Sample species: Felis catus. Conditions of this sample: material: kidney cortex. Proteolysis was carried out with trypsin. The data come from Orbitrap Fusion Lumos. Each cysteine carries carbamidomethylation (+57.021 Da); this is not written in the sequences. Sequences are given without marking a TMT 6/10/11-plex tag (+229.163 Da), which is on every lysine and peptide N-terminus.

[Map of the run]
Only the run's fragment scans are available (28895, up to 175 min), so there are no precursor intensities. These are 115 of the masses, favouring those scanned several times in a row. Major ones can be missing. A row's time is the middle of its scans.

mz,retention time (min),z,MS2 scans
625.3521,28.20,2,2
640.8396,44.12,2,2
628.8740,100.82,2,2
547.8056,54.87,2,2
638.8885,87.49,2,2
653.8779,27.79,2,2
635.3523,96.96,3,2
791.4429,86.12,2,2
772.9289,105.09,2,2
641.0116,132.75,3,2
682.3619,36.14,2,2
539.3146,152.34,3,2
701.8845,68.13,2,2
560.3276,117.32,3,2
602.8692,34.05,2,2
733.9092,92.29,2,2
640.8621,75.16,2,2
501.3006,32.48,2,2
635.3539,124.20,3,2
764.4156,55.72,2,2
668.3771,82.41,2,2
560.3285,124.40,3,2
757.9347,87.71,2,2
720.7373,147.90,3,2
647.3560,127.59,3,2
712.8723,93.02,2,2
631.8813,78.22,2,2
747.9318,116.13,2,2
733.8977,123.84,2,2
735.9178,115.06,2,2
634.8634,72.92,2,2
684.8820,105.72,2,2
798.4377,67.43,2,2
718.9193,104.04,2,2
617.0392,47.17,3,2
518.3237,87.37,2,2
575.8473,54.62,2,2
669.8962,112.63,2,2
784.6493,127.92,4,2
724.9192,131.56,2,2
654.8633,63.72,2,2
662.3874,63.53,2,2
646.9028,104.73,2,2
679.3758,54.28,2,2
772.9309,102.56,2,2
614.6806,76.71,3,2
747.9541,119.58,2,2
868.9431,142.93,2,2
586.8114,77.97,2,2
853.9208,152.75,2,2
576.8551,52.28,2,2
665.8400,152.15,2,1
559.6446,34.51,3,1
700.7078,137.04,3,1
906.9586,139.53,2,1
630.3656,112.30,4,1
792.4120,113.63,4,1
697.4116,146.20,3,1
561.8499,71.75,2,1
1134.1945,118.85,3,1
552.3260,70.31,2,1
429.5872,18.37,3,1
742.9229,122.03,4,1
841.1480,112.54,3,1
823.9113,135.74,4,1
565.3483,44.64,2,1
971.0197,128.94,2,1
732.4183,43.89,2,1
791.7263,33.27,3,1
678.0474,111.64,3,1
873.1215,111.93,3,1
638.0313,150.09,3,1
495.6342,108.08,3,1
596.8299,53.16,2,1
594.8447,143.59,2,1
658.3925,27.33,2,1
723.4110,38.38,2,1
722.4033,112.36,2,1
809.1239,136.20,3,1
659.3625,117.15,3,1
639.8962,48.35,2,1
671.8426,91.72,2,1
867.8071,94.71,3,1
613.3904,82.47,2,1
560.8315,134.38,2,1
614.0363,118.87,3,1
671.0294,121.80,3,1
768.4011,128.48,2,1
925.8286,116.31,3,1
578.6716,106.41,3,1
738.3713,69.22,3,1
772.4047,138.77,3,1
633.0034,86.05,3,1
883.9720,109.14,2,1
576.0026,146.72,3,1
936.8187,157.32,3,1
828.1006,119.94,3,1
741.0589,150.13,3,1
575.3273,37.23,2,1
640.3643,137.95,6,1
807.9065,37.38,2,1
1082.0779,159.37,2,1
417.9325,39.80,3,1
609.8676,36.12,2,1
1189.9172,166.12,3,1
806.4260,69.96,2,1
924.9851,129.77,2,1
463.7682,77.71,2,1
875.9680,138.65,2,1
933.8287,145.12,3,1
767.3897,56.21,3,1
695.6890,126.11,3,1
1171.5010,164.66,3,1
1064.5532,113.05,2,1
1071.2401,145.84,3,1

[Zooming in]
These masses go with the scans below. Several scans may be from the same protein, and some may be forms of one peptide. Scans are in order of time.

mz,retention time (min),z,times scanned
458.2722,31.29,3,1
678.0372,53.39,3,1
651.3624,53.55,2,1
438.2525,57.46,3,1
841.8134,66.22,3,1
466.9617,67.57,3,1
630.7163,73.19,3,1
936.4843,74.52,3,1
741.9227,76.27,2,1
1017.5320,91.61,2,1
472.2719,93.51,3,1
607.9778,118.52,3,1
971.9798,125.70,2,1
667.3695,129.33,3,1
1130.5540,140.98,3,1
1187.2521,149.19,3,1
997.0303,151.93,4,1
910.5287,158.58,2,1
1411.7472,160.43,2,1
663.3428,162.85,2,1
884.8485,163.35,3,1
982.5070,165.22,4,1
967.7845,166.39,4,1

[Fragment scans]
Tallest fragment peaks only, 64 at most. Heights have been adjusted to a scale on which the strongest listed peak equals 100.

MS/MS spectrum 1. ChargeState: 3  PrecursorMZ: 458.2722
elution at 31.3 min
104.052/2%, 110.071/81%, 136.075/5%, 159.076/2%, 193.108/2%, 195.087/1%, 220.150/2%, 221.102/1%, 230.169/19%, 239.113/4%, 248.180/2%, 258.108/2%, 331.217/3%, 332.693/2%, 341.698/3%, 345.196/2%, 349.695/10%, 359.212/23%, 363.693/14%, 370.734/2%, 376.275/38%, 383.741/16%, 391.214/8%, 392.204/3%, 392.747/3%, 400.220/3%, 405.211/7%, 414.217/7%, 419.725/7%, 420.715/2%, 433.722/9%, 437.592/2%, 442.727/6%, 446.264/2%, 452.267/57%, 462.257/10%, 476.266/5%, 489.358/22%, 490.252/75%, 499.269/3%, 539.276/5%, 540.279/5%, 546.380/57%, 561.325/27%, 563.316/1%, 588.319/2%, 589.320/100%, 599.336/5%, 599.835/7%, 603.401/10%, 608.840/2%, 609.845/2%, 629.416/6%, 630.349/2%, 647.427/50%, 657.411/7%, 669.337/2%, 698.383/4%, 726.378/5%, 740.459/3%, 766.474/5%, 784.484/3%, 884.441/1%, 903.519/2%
Assigned peaks: y1 +K 376.275; y2 +L 489.358; y3 +G 546.380; y4 +T 647.427; y5 +H 784.484; y5²⁺ 392.747; b1 +E 359.212; b2 +M 490.252; b3 +V 589.320; b4 +H 726.378; b4²⁺ 363.693; b5²⁺ +T 414.217; b6 +G 884.441; b6²⁺ 442.727; b7²⁺ +L 499.269; y4-H2O 629.416; y5-H2O 766.474; y5-H2O²⁺ 383.741; b5-H2O²⁺ 405.211; b6-H2O²⁺ 433.722; a1 331.217; a2 462.257; a3 561.325; a4 698.383; prec-H2O³⁺ 452.267; int TG 159.076; int HT-H2O 221.102; int HT 239.113; imm M 104.052; imm H 110.071; tag ion 230.169
Top candidate: EMVHTGLK (0.99)
From: Adenylyl cyclase-associated protein (CAP1, A0ABI8AJ08)

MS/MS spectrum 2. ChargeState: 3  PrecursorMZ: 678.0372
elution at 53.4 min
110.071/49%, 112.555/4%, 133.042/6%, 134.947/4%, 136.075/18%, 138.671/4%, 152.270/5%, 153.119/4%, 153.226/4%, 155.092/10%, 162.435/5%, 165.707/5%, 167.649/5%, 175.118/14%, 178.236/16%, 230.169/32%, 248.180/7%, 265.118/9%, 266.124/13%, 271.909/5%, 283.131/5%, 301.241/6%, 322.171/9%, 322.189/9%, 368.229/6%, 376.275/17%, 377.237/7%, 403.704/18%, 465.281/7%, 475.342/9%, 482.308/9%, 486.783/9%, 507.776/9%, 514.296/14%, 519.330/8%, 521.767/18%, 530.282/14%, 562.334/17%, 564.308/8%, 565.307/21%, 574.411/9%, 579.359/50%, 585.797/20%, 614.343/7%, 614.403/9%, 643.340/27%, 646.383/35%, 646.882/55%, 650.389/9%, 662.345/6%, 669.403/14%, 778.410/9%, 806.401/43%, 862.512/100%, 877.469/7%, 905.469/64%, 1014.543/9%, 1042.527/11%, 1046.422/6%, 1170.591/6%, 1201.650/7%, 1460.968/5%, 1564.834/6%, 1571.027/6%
Assigned peaks: y1 +R 175.118; y4 +PPL 482.308; y5 +P 579.359; y8 +PSV 862.512; b1 +F 377.237; b2 +H 514.296; b3 +E 643.340; b3²⁺ 322.171; b4 +Y 806.401; b4²⁺ 403.704; b5 +V 905.469; b6 +H 1042.527; b6²⁺ 521.767; b7 +Q 1170.591; b7²⁺ 585.797; y3-NH3 368.229; y4-NH3 465.281; y5-NH3 562.334; y9-H2O²⁺ 486.783; a4 778.410; a5 877.469; a6 1014.543; int HQ 266.124; imm H 110.071; imm Y 136.075; tag ion 230.169
Top candidate: FHEYVHQPSVPPPLR (0.99)
From: Acyl-coenzyme A oxidase (ACOX3, A0ABI7Z2U2)

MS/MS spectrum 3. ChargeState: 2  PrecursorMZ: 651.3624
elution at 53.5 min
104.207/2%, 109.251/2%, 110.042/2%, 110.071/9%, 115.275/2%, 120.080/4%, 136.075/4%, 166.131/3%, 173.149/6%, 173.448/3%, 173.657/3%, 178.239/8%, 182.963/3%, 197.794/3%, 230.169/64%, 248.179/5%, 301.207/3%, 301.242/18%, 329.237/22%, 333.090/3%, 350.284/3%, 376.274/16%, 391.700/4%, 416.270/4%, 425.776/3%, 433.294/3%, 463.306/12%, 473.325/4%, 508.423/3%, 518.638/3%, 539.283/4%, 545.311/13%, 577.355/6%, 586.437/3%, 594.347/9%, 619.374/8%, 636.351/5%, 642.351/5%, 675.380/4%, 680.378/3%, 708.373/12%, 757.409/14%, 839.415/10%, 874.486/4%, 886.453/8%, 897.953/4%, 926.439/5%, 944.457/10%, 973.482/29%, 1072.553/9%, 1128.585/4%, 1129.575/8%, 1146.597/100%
Assigned peaks: y1 +K 376.274; y2 +S 463.306; y3 +M 594.347; y4 +Y 757.409; y5 +E 886.453; y6 +S 973.482; b1 +V 329.237; b2 +S 416.270; b3 +E 545.311; b4 +Y 708.373; b5 +M 839.415; b6 +S 926.439; a1 301.242; a4 680.378; prec-H2O²⁺ 642.351; imm Y 136.075; tag ion 230.169
Top candidate: VSEYMSK (0.99)
From: S-(hydroxymethyl)glutathione dehydrogenase (ADH5, A0ABI7ZZ88)

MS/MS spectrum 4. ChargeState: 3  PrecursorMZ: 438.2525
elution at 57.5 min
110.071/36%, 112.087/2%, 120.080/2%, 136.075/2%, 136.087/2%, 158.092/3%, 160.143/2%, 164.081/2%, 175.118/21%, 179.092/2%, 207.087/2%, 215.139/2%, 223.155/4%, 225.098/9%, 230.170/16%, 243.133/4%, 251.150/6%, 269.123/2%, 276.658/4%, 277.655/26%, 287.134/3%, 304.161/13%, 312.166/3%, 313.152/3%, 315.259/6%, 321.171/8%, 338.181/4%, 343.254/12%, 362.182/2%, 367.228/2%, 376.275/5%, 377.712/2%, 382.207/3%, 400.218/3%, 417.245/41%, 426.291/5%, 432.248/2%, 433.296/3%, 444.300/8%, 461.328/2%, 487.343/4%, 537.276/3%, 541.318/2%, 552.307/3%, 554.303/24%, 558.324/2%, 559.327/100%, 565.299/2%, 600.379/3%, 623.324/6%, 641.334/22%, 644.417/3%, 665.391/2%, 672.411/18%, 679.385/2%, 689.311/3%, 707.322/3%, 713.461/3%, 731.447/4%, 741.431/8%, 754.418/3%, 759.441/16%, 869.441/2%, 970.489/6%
Assigned peaks: y1 +R 175.118; y2 +E 304.161; y3 +L 417.245; y4 +H 554.303; y4²⁺ 277.655; y5 +S 641.334; y5²⁺ 321.171; y6 +L 754.418; y6²⁺ 377.712; y7 +D 869.441; y8 +T 970.489; b1 +I 343.254; b2 +T 444.300; b3 +D 559.327; b4 +L 672.411; b5 +S 759.441; y1-NH3 158.092; y2-NH3 287.134; y3-NH3 400.218; y4-NH3 537.276; y5-H2O 623.324; y5-H2O²⁺ 312.166; b2-H2O 426.291; b3-H2O 541.318; b5-H2O 741.431; a1 315.259; a4 644.417; a5 731.447; prec-H2O³⁺ 432.248; int SH-H2O 207.087; int LE-CO 215.139; int HL-CO 223.155; int SH 225.098; int LE 243.133; int HL 251.150; int LSH 338.181; imm H 110.071; imm R-NH3 112.087; tag ion 230.170
Top candidate: ITDLSHLER (0.99)
From: Uromodulin (UMOD, A0ABI7Z939)

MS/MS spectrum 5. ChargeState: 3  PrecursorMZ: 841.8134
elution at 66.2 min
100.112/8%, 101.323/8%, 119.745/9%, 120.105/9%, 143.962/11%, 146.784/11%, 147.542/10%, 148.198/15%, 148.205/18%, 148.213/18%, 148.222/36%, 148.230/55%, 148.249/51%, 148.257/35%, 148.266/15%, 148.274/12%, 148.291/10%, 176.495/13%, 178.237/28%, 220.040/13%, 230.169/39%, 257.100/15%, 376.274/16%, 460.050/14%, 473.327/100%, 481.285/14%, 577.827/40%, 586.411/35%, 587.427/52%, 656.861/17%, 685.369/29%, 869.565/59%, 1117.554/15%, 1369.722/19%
Assigned peaks: y1 +K 376.274; y2 +P 473.327; y3 +L 586.411; y6 +PSV 869.565; b1 +K 587.427; b6²⁺ 577.827; b8²⁺ +SA 656.861; b9 +G 1369.722; b9²⁺ 685.369; tag ion 230.169
Top candidate: KPPEEDSAGPSTPSVLPK (0.90)
From: Selenoprotein S (SELENOS, A0ABI7WGE4)

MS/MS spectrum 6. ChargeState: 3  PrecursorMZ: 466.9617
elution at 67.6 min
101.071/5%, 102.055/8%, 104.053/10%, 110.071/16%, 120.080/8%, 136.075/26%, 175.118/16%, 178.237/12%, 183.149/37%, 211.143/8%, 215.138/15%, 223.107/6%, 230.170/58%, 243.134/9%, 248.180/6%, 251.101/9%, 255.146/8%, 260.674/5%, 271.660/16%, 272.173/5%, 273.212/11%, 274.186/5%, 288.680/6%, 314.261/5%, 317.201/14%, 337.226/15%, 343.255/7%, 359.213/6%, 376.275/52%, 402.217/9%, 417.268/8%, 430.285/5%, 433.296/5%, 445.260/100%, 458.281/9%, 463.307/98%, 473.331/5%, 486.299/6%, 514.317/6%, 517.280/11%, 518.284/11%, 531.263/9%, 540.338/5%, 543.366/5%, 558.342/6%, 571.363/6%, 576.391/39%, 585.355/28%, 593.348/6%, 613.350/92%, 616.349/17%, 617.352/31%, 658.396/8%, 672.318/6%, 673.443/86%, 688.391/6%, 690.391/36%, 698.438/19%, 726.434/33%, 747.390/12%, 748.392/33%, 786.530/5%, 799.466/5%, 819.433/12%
Assigned peaks: y1 +K 376.275; y2 +S 463.307; y3 +I 576.391; y4 +P 673.443; y4²⁺ 337.226; y5 +L 786.530; b1 +S 317.201; b2 +Q 445.260; b4 +PA 613.350; b5 +L 726.434; a2 417.268; a3 514.317; a4 585.355; a5 698.438; int LP-CO 183.149; int LP 211.143; imm Q 101.071; tag ion 230.170
Top candidate: SQPALPISK (0.99)
From: Lymphocyte specific protein 1 (LSP1, A0ABI7W3R6)

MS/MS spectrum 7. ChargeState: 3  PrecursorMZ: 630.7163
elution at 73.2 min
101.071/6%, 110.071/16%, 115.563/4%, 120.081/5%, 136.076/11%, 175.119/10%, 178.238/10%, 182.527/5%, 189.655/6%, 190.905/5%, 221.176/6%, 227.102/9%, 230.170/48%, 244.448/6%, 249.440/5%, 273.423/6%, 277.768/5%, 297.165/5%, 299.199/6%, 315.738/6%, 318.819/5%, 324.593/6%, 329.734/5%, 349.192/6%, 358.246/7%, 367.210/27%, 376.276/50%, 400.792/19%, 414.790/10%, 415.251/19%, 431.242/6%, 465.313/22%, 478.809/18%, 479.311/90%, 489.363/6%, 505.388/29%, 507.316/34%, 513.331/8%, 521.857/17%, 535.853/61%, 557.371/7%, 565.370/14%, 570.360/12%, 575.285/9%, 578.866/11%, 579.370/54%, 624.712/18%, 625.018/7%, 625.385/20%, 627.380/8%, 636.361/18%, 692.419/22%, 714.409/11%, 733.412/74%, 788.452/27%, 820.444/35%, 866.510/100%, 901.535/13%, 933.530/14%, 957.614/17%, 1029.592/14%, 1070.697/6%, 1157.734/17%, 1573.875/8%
Assigned peaks: y1 +K 376.276; y2 +M 507.316; y3 +E 636.361; y4 +P 733.412; y4²⁺ 367.210; y5 +S 820.444; y6 +L 933.530; b2²⁺ +KA 329.734; b3²⁺ +G 358.246; b4²⁺ +L 414.790; b5 +E 957.614; b5²⁺ 479.311; b6 +L 1070.697; b6²⁺ 535.853; b7 +S 1157.734; b7²⁺ 579.370; b9²⁺ +PE 692.419; b7-H2O²⁺ 570.360; prec-H2O³⁺ 624.712; int PE 227.102; tag ion 230.170
Top candidate: KAGLELSPEMK (0.99)
From: Calbindin (CALB1, A0ABI7YN78)

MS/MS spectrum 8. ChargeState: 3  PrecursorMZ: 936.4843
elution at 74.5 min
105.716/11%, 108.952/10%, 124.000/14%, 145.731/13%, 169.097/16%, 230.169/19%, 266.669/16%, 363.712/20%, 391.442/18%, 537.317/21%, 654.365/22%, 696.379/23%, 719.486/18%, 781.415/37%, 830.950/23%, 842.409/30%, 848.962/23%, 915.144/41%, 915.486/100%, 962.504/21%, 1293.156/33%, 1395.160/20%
Assigned peaks: nothing assigned
Top candidate: unidentified

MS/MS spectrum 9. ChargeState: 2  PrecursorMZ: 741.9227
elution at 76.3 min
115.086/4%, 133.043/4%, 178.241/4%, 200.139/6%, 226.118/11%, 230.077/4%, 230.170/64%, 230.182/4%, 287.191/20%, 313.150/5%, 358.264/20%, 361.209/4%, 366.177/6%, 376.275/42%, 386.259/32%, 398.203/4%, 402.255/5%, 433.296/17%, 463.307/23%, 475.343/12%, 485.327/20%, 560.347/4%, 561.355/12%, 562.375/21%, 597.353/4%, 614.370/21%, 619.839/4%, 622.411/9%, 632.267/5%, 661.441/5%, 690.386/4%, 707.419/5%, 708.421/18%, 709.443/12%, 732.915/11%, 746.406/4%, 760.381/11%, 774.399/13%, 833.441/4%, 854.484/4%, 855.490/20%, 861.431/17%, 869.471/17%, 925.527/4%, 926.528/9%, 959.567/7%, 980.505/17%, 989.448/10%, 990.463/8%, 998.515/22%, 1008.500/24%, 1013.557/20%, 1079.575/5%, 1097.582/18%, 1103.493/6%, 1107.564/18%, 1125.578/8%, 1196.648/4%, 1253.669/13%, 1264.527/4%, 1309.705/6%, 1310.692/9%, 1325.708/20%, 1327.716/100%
Assigned peaks: y1 +K 376.275; y2 +V 475.343; y3 +F 622.411; y4 +S 709.443; y5 +C 869.471; y6 +E 998.515; y7 +V 1097.582; y8 +V 1196.648; b1 +G 287.191; b2 +V 386.259; b3 +V 485.327; b4 +E 614.370; b5 +C 774.399; b6 +S 861.431; b7 +F 1008.500; b8 +V 1107.564; y6-H2O 980.505; y7-H2O 1079.575; a2 358.264; a5 746.406; a6 833.441; prec-H2O²⁺ 732.915; imm C(cam) 133.043; tag ion 230.170
Top candidate: GVVECSFVK (0.99)
From: Malate dehydrogenase, mitochondrial (MDH2, K0J107)

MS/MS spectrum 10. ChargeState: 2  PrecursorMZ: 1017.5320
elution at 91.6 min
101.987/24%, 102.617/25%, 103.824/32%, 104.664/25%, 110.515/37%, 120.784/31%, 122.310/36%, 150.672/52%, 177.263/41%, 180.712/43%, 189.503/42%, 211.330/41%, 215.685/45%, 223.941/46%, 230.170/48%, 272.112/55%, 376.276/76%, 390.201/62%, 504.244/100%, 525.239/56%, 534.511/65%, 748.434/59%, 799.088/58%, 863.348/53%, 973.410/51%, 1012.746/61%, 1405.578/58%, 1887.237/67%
Assigned peaks: y1 +K 376.276; y5 748.434; b1 +C 390.201; b2 +N 504.244; tag ion 230.170
Top candidate: CNPEEGGITVLGSDK (0.90)
From: Kynurenine 3-monooxygenase (KMO, A0ABI7WF44)

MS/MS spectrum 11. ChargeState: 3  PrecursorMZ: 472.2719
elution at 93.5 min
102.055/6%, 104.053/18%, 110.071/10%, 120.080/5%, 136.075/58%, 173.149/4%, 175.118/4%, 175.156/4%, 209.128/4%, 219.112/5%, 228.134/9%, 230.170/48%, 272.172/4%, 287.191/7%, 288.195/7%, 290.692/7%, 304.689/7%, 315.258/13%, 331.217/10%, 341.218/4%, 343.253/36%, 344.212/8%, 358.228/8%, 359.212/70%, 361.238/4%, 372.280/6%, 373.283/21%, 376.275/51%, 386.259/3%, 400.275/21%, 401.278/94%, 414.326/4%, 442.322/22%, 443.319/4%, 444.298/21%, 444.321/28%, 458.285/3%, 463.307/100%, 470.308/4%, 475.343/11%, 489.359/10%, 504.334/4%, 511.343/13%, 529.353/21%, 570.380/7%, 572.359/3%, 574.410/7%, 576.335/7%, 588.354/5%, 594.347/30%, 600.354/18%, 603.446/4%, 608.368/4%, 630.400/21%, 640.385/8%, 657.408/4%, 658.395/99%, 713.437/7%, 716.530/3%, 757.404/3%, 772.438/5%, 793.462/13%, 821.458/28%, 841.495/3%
Against scan 3, this peptide measures about 113.08 Da heavier. Shared peaks include that scan's y1, y2, y3 and y4. Shifted by that mass: that scan's b1 to 442.322 (b2 here), b2 to 529.353 (b3 here), b3 to 658.395 (b4 here), b4 to 821.458 (b5 here).
Assigned peaks: y1 +K 376.275; y2 +S 463.307; y3 +M 594.347; y4 +Y 757.404; b1 +L 343.253; b2 +V 442.322; b3 +S 529.353; b4 +E 658.395; b5 +Y 821.458; y3-H2O 576.335; b3-H2O 511.343; b4-H2O 640.385; a1 315.258; a2 414.326; a4 630.400; a5 793.462; imm E 102.055; imm M 104.053; imm Y 136.075; tag ion 230.170; b2 13C 443.319
Top candidate: LVSEYMSK (0.99)
From: S-(hydroxymethyl)glutathione dehydrogenase (ADH5, A0ABI7ZZ88)

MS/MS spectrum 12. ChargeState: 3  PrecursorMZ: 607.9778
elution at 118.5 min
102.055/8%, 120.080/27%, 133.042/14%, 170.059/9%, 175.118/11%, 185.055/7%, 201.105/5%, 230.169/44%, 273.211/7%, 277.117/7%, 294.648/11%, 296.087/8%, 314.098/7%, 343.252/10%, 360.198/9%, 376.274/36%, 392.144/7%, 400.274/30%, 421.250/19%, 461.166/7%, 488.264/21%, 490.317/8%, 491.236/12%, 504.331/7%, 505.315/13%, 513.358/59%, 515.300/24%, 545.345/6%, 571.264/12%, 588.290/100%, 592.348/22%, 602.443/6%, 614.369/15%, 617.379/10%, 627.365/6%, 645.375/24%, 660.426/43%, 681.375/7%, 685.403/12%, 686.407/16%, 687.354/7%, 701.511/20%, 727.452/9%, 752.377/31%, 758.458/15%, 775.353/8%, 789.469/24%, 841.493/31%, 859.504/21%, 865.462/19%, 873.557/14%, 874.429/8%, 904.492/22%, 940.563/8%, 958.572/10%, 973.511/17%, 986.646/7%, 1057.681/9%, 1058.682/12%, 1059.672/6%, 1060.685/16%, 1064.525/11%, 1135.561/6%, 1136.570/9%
Assigned peaks: y1 +R 175.118; y3 +AN 360.198; y4 +M 491.236; y5 +P 588.290; y5²⁺ 294.648; y6 +V 687.354; b2 +AV 400.274; b3 +I 513.358; b4 +F 660.426; b5 +E 789.469; b6 +D 904.492; b7 +C 1064.525; b8 +A 1135.561; y5-NH3 571.264; a1 273.211; int FE 277.117; int FED 392.144; imm E 102.055; imm F 120.080; imm C(cam) 133.042; tag ion 230.169; b8 13C 1136.570
Top candidate: AVIFEDCAVPMANR (0.99)
From: Acyl-CoA dehydrogenase family member 8 (ACAD8, A0ABI7XAX1)

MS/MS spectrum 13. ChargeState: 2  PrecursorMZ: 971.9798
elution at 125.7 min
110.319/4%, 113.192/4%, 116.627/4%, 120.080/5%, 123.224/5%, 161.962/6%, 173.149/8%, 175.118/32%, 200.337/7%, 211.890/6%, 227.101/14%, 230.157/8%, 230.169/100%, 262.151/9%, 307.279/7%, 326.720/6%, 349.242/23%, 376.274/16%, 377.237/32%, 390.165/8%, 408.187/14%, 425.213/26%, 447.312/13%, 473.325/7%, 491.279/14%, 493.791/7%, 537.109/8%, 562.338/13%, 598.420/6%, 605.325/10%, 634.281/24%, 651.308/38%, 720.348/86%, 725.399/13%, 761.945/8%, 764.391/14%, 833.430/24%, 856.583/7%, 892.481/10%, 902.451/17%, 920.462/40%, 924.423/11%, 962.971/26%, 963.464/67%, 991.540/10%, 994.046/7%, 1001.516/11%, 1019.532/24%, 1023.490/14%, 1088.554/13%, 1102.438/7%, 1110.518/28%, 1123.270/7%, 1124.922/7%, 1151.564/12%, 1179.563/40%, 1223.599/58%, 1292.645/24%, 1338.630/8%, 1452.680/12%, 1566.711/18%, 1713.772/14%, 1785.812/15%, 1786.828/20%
Assigned peaks: y1 +R 175.118; y2 +S 262.151; y3 +Y 425.213; y5 +PE 651.308; y6 +L 764.391; y7 +C 924.423; y8 +V 1023.490; y9 +S 1110.518; y10 +L 1223.599; y11 +D 1338.630; y12 +N 1452.680; y13 +N 1566.711; b1 +F 377.237; b2 +N 491.279; b3 +N 605.325; b4 +D 720.348; b5 +L 833.430; b6 +S 920.462; b7 +V 1019.532; b8 +C 1179.563; b9 +L 1292.645; y3-NH3 408.187; y5-NH3 634.281; b6-H2O 902.451; b7-H2O 1001.516; a1 349.242; a6 892.481; a7 991.540; a8 1151.564; prec-H2O²⁺ 962.971; prec-NH3²⁺ 963.464; int PE 227.101; int PEY 390.165; imm F 120.080; tag ion 230.169
Top candidate: FNNDLSVCLPEYSR (0.99)
From: Kynurenine 3-monooxygenase (KMO, A0ABI7WF44)

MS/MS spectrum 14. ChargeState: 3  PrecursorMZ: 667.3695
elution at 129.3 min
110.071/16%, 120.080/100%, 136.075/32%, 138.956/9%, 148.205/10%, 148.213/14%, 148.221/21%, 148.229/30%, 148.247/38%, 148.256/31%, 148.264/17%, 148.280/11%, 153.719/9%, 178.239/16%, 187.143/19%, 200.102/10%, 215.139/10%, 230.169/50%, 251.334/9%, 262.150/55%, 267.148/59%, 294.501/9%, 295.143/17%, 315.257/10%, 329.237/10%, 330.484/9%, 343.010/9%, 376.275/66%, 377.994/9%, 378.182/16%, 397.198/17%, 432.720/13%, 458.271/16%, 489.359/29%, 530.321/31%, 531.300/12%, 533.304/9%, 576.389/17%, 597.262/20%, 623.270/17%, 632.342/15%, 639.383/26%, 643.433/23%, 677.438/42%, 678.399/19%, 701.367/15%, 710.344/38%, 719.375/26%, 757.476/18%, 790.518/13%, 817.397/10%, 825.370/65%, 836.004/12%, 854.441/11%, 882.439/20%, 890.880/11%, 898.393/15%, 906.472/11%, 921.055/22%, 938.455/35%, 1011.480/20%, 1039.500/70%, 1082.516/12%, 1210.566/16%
Assigned peaks: y1 +K 376.275; y2 +L 489.359; y3 +S 576.389; y4 +T 677.438; y5 +I 790.518; b4 632.342; b5 +S 719.375; b6 +Y 882.439; b7 +E 1011.480; b8 +A 1082.516; b9 +Q 1210.566; b5-H2O 701.367; a6 854.441; imm Y 136.075; tag ion 230.169
Top candidate: DSISSYEAQITSLK (0.99)
From: Rab GTPase-binding effector protein 2 (RABEP2, A0ABI7Z842)

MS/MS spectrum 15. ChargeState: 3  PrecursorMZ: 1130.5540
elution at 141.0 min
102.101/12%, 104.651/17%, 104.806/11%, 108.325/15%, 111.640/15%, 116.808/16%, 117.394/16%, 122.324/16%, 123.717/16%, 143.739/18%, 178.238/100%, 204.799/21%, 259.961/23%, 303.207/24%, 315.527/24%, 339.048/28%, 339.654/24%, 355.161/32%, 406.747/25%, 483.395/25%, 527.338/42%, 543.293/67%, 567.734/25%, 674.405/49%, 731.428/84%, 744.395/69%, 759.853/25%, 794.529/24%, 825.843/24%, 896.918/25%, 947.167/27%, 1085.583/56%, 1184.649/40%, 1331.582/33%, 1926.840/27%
Assigned peaks: y7 744.395; b3 +SPI 527.338; b4 +F 674.405; b5 +G 731.428; b8 +PQE 1085.583; b9 +V 1184.649; int PQE 355.161
Top candidate: SPIFGPQEVSSVEGGSASITCYYPATSVNR (0.60)
From: Polymeric immunoglobulin receptor (PIGR, A0ABI7W8F2), if the peptide is right

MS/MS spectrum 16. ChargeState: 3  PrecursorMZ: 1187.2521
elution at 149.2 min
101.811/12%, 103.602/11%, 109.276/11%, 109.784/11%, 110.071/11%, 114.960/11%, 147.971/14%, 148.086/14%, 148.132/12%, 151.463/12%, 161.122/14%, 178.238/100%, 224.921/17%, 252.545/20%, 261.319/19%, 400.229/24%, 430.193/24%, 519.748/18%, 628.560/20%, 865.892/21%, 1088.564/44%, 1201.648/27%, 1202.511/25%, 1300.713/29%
Assigned peaks: y3 +PQR 400.229; y10 1088.564; y11 +I 1201.648; y12 +V 1300.713; b9 1202.511; int VTDN 430.193
Top candidate: STYSSCGTEVTDNVVSNEVVINLLSSSSPQR isolated at M+1 (0.60)
From: Endoglin (ENG, A0ABI8ALR9), if the peptide is right

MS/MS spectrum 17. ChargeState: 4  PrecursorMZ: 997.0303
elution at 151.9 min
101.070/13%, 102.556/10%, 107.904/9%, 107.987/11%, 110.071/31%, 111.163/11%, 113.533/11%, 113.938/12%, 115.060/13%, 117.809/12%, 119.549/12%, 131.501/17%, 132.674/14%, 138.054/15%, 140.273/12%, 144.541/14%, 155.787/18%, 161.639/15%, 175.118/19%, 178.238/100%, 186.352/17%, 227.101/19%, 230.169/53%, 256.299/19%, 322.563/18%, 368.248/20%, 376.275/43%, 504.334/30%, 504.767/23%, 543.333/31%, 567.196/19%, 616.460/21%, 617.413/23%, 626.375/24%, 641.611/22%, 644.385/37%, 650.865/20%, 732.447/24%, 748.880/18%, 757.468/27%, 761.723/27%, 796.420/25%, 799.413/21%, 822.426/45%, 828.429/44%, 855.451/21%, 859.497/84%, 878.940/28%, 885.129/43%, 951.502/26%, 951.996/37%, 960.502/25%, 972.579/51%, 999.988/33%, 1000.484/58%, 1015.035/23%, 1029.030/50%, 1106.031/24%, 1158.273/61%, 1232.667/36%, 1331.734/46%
Assigned peaks: y1 +R 175.118; y8 859.497; y9 +L 972.579; y11 +EM 1232.667; y12 +V 1331.734; b3 +ELA 543.333; b4 +T 644.385; b5 +L 757.468; b12²⁺ 796.420; b15²⁺ +NLT 960.502; b16²⁺ +H 1029.030; b18³⁺ +PE 761.723; b19³⁺ +L 799.413; b20³⁺ +S 828.429; b22³⁺ +VA 885.129; b4-H2O 626.375; b15-H2O²⁺ 951.502; b15-NH3²⁺ 951.996; int PE 227.101; imm Q 101.070; imm H 110.071; tag ion 230.169
Top candidate: ELATLQQQSPEHNLTHPELSVAVEMLSSVALINR isolated at M+1 (0.85)
From: IQ motif containing GTPase activating protein 1 (IQGAP1, A0ABI7Y4J9)

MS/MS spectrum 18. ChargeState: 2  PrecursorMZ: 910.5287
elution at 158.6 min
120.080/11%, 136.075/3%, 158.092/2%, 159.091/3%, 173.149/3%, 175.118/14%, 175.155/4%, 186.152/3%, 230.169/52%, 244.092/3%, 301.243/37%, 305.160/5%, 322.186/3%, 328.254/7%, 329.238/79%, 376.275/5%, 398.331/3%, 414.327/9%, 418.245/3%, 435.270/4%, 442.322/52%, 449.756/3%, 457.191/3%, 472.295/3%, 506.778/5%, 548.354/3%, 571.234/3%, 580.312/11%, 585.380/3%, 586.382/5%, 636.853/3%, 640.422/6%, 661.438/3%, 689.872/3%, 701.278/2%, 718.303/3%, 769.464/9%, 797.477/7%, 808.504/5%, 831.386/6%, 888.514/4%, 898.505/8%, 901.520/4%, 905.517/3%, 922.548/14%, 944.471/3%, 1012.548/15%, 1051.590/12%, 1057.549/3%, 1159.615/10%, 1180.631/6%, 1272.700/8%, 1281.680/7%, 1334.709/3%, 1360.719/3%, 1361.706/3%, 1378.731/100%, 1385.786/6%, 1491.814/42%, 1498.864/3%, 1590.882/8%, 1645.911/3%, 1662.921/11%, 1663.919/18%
Assigned peaks: y1 +R 175.118; y2 +F 322.186; y3 +L 435.270; y4 +L 548.354; y5 +L 661.438; y6 +F 808.504; y7 +N 922.548; y8 +E 1051.590; y9 +E 1180.631; y10 +T 1281.680; y11 +P 1378.731; y11²⁺ 689.872; y12 +L 1491.814; b1 +V 329.238; b2 +L 442.322; b4 +PT 640.422; b5 +E 769.464; b6 +E 898.505; b7 +N 1012.548; b8 +F 1159.615; b9 +L 1272.700; b10 +L 1385.786; b11 +L 1498.864; y1-NH3 158.092; y2-NH3 305.160; y3-NH3 418.245; y7-NH3 905.517; y11-H2O 1360.719; y11-NH3 1361.706; a1 301.243; a2 414.327; prec-H2O²⁺ 901.520; int EN 244.092; int PTEE 457.191; int PTEEN 571.234; int PTEENF 718.303; imm F 120.080; tag ion 230.169
Top candidate: VLPTEENFLLLFR (0.99)
From: Calbindin (CALB1, A0ABI7YN78)

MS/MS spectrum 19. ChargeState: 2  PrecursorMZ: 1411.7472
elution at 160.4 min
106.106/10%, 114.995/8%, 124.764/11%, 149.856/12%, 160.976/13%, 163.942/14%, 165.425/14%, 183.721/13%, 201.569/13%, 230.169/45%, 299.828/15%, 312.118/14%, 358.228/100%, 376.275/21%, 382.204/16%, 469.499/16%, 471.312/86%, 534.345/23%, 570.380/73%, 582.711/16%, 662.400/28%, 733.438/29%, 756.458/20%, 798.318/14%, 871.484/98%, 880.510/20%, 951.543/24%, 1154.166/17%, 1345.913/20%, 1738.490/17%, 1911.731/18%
Assigned peaks: y1 +K 376.275; y3 +GT 534.345; y4 +Q 662.400; y5 +A 733.438; y6 +F 880.510; y7 +A 951.543; b1 +Q 358.228; b2 +I 471.312; b3 +V 570.380; b4 +W 756.458; b5 +N[+0.9840] 871.484; tag ion 230.169
Top candidate: QIVWN[+0.9840]GPVGVFEWEAFAQGTK (0.90)
From: Phosphoglycerate kinase (PGK1, A0ABI7VS79)

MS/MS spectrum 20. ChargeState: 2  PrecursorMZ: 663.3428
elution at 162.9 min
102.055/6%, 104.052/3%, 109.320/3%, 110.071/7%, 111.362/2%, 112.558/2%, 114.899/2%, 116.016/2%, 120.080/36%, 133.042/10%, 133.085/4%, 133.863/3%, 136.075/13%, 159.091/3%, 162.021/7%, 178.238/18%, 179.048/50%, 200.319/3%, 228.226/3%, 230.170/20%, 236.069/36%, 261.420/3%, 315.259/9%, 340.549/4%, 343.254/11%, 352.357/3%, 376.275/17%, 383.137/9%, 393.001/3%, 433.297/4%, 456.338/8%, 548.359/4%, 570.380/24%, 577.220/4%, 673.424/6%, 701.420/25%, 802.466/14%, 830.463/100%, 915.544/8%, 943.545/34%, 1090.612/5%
Assigned peaks: y1 +C 179.048; y2 +G 236.069; y3 +F 383.137; b1 +I 343.254; b2 +L 456.338; b3 +N 570.380; b4 +M 701.420; b5 +E 830.463; b6 +I 943.545; b7 +F 1090.612; a1 315.259; a4 673.424; a5 802.466; a6 915.544; imm E 102.055; imm M 104.052; imm F 120.080; imm C(cam) 133.042; tag ion 230.170
Top candidate: ILNMEIFGC (0.99)
From: Acyl-coenzyme A oxidase (ACOX3, A0ABI7Z2U2)

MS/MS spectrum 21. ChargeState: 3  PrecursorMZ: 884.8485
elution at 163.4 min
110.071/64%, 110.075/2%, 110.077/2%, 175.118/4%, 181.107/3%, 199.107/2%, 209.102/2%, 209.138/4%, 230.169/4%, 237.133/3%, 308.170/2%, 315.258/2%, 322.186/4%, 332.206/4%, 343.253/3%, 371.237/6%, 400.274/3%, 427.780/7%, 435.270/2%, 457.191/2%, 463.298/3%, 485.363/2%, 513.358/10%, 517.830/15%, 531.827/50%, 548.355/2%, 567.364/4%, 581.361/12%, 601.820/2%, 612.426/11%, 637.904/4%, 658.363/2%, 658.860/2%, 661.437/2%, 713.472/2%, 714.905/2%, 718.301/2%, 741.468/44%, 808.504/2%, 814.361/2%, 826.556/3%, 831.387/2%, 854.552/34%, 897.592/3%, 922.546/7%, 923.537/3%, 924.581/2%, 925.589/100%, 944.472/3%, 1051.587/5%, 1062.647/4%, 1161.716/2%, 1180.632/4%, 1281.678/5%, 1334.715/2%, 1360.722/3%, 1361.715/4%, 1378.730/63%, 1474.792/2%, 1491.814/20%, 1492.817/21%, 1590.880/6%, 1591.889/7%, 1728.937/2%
Relative to scan 18, this peptide measures about 832.48 Da heavier. Recurring here: that scan's y5, y6, y7, y8, y9, y10, y11 and y12. Shifted by that mass: that scan's b1 to 1161.716 (b9 here).
Assigned peaks: y1 +R 175.118; y2 +F 322.186; y3 +L 435.270; y4 +L 548.355; y5 +L 661.437; y6 +F 808.504; y7 +N 922.546; y8 +E 1051.587; y9 +E 1180.632; y10 +T 1281.678; y11 +P 1378.730; y12 +L 1491.814; y13 +V 1590.880; b1 +I 343.253; b2 +G 400.274; b3 +I 513.358; b4 +V 612.426; b5 +E 741.468; b6 +L 854.552; b7 +A 925.589; b8 +H 1062.647; b8²⁺ 531.827; b9 +V 1161.716; b9²⁺ 581.361; b10²⁺ +L 637.904; y11-H2O 1360.722; y11-NH3 1361.715; y12-NH3 1474.792; a1 315.258; a3 485.363; a5 713.472; a6 826.556; a7 897.592; int AH-CO 181.107; int PT 199.107; int AH 209.102; int HV-CO 209.138; int HV 237.133; int AHV 308.170; int PTEE 457.191; int PTEENF 718.301; imm H 110.071; tag ion 230.169; y7 13C 923.537; y12 13C 1492.817; y13 13C 1591.889
Top candidate: IGIVELAHVLPTEENFLLLFR (0.99)
From: Calbindin (CALB1, A0ABI7YN78)

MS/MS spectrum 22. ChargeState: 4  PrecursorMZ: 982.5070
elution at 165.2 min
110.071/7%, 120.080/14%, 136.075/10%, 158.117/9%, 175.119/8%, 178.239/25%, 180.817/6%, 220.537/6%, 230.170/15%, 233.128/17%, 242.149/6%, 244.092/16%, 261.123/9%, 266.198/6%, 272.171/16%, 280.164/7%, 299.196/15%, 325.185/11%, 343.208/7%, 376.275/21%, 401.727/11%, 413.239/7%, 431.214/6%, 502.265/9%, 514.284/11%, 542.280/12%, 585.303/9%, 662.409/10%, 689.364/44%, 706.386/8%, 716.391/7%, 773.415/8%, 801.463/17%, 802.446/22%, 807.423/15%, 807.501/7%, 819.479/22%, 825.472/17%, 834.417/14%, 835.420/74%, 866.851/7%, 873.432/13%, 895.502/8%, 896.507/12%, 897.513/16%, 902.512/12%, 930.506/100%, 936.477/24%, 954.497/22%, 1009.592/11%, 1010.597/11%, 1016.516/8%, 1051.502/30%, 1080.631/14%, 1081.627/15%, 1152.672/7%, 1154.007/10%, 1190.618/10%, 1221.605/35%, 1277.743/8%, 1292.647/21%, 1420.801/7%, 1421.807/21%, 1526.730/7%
Assigned peaks: y1 +R 175.119; y2 +P 272.171; y3 +A 343.208; y7 773.415; y8 +Y 936.477; y9 +D 1051.502; y11 +GI 1221.605; y12 +A 1292.647; y14 +SF 1526.730; b5 689.364; b6 +L 802.446; b7 +Q 930.506; b9 +PY 1190.618; a7 902.512; int AGI 242.149; int VTTE 431.214; int LQPY 502.265; int PYLQTL 716.391; imm F 120.080; imm Y 136.075; tag ion 230.170
Top candidate: SVASDLQPYLQTLPVTTEIDSFAGIDYSLTEAPR (0.90)
From: Lipopolysaccharide-binding protein (LBP, A0ABI8A2Q5)

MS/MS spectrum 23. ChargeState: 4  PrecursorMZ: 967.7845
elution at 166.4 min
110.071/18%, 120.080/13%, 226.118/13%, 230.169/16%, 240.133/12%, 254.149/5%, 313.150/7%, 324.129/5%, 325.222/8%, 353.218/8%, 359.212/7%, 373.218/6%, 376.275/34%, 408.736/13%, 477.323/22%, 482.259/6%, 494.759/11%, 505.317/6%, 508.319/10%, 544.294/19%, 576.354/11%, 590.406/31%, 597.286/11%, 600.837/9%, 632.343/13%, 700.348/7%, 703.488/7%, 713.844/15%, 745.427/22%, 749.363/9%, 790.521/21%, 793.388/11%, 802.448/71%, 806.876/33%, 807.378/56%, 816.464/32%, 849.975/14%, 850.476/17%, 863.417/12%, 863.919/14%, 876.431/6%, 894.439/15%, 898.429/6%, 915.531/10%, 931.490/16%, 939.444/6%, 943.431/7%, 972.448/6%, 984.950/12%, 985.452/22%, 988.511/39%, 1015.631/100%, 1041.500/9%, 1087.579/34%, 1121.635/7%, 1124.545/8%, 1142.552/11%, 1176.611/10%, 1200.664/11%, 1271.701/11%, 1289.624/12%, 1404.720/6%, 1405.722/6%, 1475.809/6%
Assigned peaks: y1 +K 376.275; y2 +T 477.323; y3 +L 590.406; y4 +I 703.488; y5 +S 790.521; y7 +PQ 1015.631; y7²⁺ 508.319; b1 +E 359.212; b4 +ATT 632.343; b5 +L 745.427; b6 +A 816.464; b7 +N[+0.9840] 931.490; b8 +G 988.511; b9 +V 1087.579; b10 +L 1200.664; b11 +A 1271.701; int PAA 240.133; int PQS 313.150; int LPAA 353.218; int PAAIE 482.259; int PAAIED 597.286; tag ion 230.169
Top candidate: EATTLAN[+0.9840]GVLASLNLPAAIEDVSGDTVPQSILTK (0.90)
From: BRO1 domain-containing protein (PDCD6IP, A0ABI7WEA7)

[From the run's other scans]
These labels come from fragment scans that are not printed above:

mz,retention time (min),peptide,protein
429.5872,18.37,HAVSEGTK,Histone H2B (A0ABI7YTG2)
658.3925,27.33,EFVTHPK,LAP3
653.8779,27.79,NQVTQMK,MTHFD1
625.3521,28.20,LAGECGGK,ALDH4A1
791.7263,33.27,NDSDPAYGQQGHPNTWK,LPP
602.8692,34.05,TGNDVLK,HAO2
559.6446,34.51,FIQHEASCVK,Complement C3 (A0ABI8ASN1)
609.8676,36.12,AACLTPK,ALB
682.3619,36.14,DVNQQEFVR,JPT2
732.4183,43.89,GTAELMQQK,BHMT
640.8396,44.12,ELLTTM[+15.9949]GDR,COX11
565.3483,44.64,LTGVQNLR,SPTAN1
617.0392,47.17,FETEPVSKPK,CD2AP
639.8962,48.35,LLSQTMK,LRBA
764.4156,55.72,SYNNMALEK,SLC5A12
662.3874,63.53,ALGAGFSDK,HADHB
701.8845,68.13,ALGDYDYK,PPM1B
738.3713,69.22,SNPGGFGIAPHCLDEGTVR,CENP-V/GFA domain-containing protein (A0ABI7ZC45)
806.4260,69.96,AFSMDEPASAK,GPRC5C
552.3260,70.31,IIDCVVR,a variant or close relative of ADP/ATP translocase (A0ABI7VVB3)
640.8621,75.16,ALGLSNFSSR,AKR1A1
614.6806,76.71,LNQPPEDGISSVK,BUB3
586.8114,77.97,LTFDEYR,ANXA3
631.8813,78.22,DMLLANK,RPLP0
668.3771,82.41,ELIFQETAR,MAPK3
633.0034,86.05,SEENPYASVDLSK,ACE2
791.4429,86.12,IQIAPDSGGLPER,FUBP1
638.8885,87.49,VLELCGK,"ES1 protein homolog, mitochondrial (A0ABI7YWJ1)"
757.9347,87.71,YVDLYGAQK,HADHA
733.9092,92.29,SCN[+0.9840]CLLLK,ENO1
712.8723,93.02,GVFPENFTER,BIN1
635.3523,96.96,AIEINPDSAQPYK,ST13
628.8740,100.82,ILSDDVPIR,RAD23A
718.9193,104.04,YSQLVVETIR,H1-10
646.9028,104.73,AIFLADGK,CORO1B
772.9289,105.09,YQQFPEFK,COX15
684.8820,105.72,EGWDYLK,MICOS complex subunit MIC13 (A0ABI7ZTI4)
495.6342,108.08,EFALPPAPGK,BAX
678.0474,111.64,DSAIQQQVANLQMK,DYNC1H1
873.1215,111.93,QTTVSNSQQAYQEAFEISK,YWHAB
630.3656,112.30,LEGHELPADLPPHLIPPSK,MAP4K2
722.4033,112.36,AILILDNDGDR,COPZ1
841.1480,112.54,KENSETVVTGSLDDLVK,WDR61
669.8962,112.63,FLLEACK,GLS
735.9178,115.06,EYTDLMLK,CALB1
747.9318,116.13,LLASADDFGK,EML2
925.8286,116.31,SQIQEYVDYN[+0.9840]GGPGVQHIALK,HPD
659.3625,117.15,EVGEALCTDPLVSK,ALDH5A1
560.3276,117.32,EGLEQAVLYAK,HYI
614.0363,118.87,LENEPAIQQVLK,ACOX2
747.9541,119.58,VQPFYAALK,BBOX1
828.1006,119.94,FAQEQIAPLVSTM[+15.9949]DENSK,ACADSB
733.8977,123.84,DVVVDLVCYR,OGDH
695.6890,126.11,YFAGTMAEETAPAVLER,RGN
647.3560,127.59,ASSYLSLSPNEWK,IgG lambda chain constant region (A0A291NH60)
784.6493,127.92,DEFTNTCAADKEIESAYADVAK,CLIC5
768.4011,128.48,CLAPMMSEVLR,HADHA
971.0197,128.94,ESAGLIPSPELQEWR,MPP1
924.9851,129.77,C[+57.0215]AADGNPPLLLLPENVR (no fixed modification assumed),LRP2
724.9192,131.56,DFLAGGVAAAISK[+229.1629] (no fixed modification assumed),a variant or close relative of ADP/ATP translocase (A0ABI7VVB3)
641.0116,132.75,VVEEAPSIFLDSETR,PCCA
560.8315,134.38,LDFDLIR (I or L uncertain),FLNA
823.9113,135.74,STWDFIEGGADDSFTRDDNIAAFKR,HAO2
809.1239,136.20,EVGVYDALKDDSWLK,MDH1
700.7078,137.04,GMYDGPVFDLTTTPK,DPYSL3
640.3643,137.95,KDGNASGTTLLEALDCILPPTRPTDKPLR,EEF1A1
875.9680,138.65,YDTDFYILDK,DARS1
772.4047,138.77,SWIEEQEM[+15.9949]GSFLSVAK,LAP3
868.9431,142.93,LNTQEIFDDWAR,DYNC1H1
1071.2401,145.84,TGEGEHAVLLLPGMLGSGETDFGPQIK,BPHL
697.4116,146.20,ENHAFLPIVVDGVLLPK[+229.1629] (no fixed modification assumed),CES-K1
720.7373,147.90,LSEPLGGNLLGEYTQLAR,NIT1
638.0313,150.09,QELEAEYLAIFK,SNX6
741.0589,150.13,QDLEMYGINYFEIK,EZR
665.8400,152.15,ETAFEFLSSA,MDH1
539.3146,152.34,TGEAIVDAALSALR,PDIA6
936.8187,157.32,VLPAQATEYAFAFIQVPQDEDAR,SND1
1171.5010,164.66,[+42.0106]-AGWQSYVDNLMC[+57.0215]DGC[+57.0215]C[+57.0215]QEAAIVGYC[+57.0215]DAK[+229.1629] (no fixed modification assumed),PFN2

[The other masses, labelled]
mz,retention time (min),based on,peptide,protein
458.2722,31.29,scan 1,EMVHTGLK,CAP1
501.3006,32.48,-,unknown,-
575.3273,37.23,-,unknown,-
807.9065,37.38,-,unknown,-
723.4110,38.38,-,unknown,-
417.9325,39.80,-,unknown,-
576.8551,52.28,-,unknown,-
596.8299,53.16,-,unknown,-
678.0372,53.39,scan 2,FHEYVHQPSVPPPLR,ACOX3
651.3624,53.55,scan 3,VSEYMSK,ADH5
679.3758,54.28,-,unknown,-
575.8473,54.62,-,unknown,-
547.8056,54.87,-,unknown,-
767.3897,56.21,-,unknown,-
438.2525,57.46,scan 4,ITDLSHLER,UMOD
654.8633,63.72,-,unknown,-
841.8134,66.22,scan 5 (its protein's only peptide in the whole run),KPPEEDSAGPSTPSVLPK,SELENOS (rests on one peptide)
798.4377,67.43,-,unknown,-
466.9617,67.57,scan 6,SQPALPISK,LSP1
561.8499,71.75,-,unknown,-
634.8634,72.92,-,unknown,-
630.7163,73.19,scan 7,KAGLELSPEMK,CALB1
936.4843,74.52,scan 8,unknown,-
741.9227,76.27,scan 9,GVVECSFVK,MDH2
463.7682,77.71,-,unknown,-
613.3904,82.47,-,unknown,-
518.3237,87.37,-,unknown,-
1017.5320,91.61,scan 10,CNPEEGGITVLGSDK,KMO
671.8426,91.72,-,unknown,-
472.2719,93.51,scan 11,LVSEYMSK,ADH5
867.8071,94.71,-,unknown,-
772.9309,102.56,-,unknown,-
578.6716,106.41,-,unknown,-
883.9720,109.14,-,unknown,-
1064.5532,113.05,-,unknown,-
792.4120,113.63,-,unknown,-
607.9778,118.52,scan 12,AVIFEDCAVPMANR,ACAD8
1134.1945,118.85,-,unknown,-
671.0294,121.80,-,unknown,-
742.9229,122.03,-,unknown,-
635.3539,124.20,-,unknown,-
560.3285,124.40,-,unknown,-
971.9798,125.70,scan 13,FNNDLSVCLPEYSR,KMO
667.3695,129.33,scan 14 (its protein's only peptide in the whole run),DSISSYEAQITSLK,RABEP2 (rests on one peptide)
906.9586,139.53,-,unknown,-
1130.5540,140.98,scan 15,SPIFGPQEVSSVEGGSASITCYYPATSVNR (uncertain),"PIGR, if the peptide is right"
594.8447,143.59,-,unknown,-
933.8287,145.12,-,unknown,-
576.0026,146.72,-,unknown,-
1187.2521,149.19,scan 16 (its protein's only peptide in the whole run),STYSSCGTEVTDNVVSNEVVINLLSSSSPQR isolated at M+1 (uncertain),"ENG, if the peptide is right (rests on one peptide)"
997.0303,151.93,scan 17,ELATLQQQSPEHNLTHPELSVAVEMLSSVALINR isolated at M+1,IQGAP1
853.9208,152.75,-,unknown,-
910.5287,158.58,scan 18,VLPTEENFLLLFR,CALB1
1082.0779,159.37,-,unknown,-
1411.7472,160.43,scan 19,QIVWN[+0.9840]GPVGVFEWEAFAQGTK,PGK1
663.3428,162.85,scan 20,ILNMEIFGC,ACOX3
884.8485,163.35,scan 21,IGIVELAHVLPTEENFLLLFR,CALB1
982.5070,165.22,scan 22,SVASDLQPYLQTLPVTTEIDSFAGIDYSLTEAPR,LBP
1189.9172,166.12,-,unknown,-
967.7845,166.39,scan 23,EATTLAN[+0.9840]GVLASLNLPAAIEDVSGDTVPQSILTK,PDCD6IP

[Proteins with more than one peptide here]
- Scans 2 and 20: 2 peptides of Acyl-coenzyme A oxidase (ACOX3, A0ABI7Z2U2). These scans cover residues 147-155 and 571-585 of its 700 residues.
- Scans 3 and 11: 2 peptides of S-(hydroxymethyl)glutathione dehydrogenase (ADH5, A0ABI7ZZ88). These scans cover residues 331-338 of its 374 residues.
- Scans 7, 18 and 21: 3 peptides of Calbindin (CALB1, A0ABI7YN78). These scans cover residues 49-59 and 73-93 of its 261 residues.
- Scans 10 and 13: 2 peptides of Kynurenine 3-monooxygenase (KMO, A0ABI7WF44). These scans cover residues 139-153 and 334-347 of its 477 residues.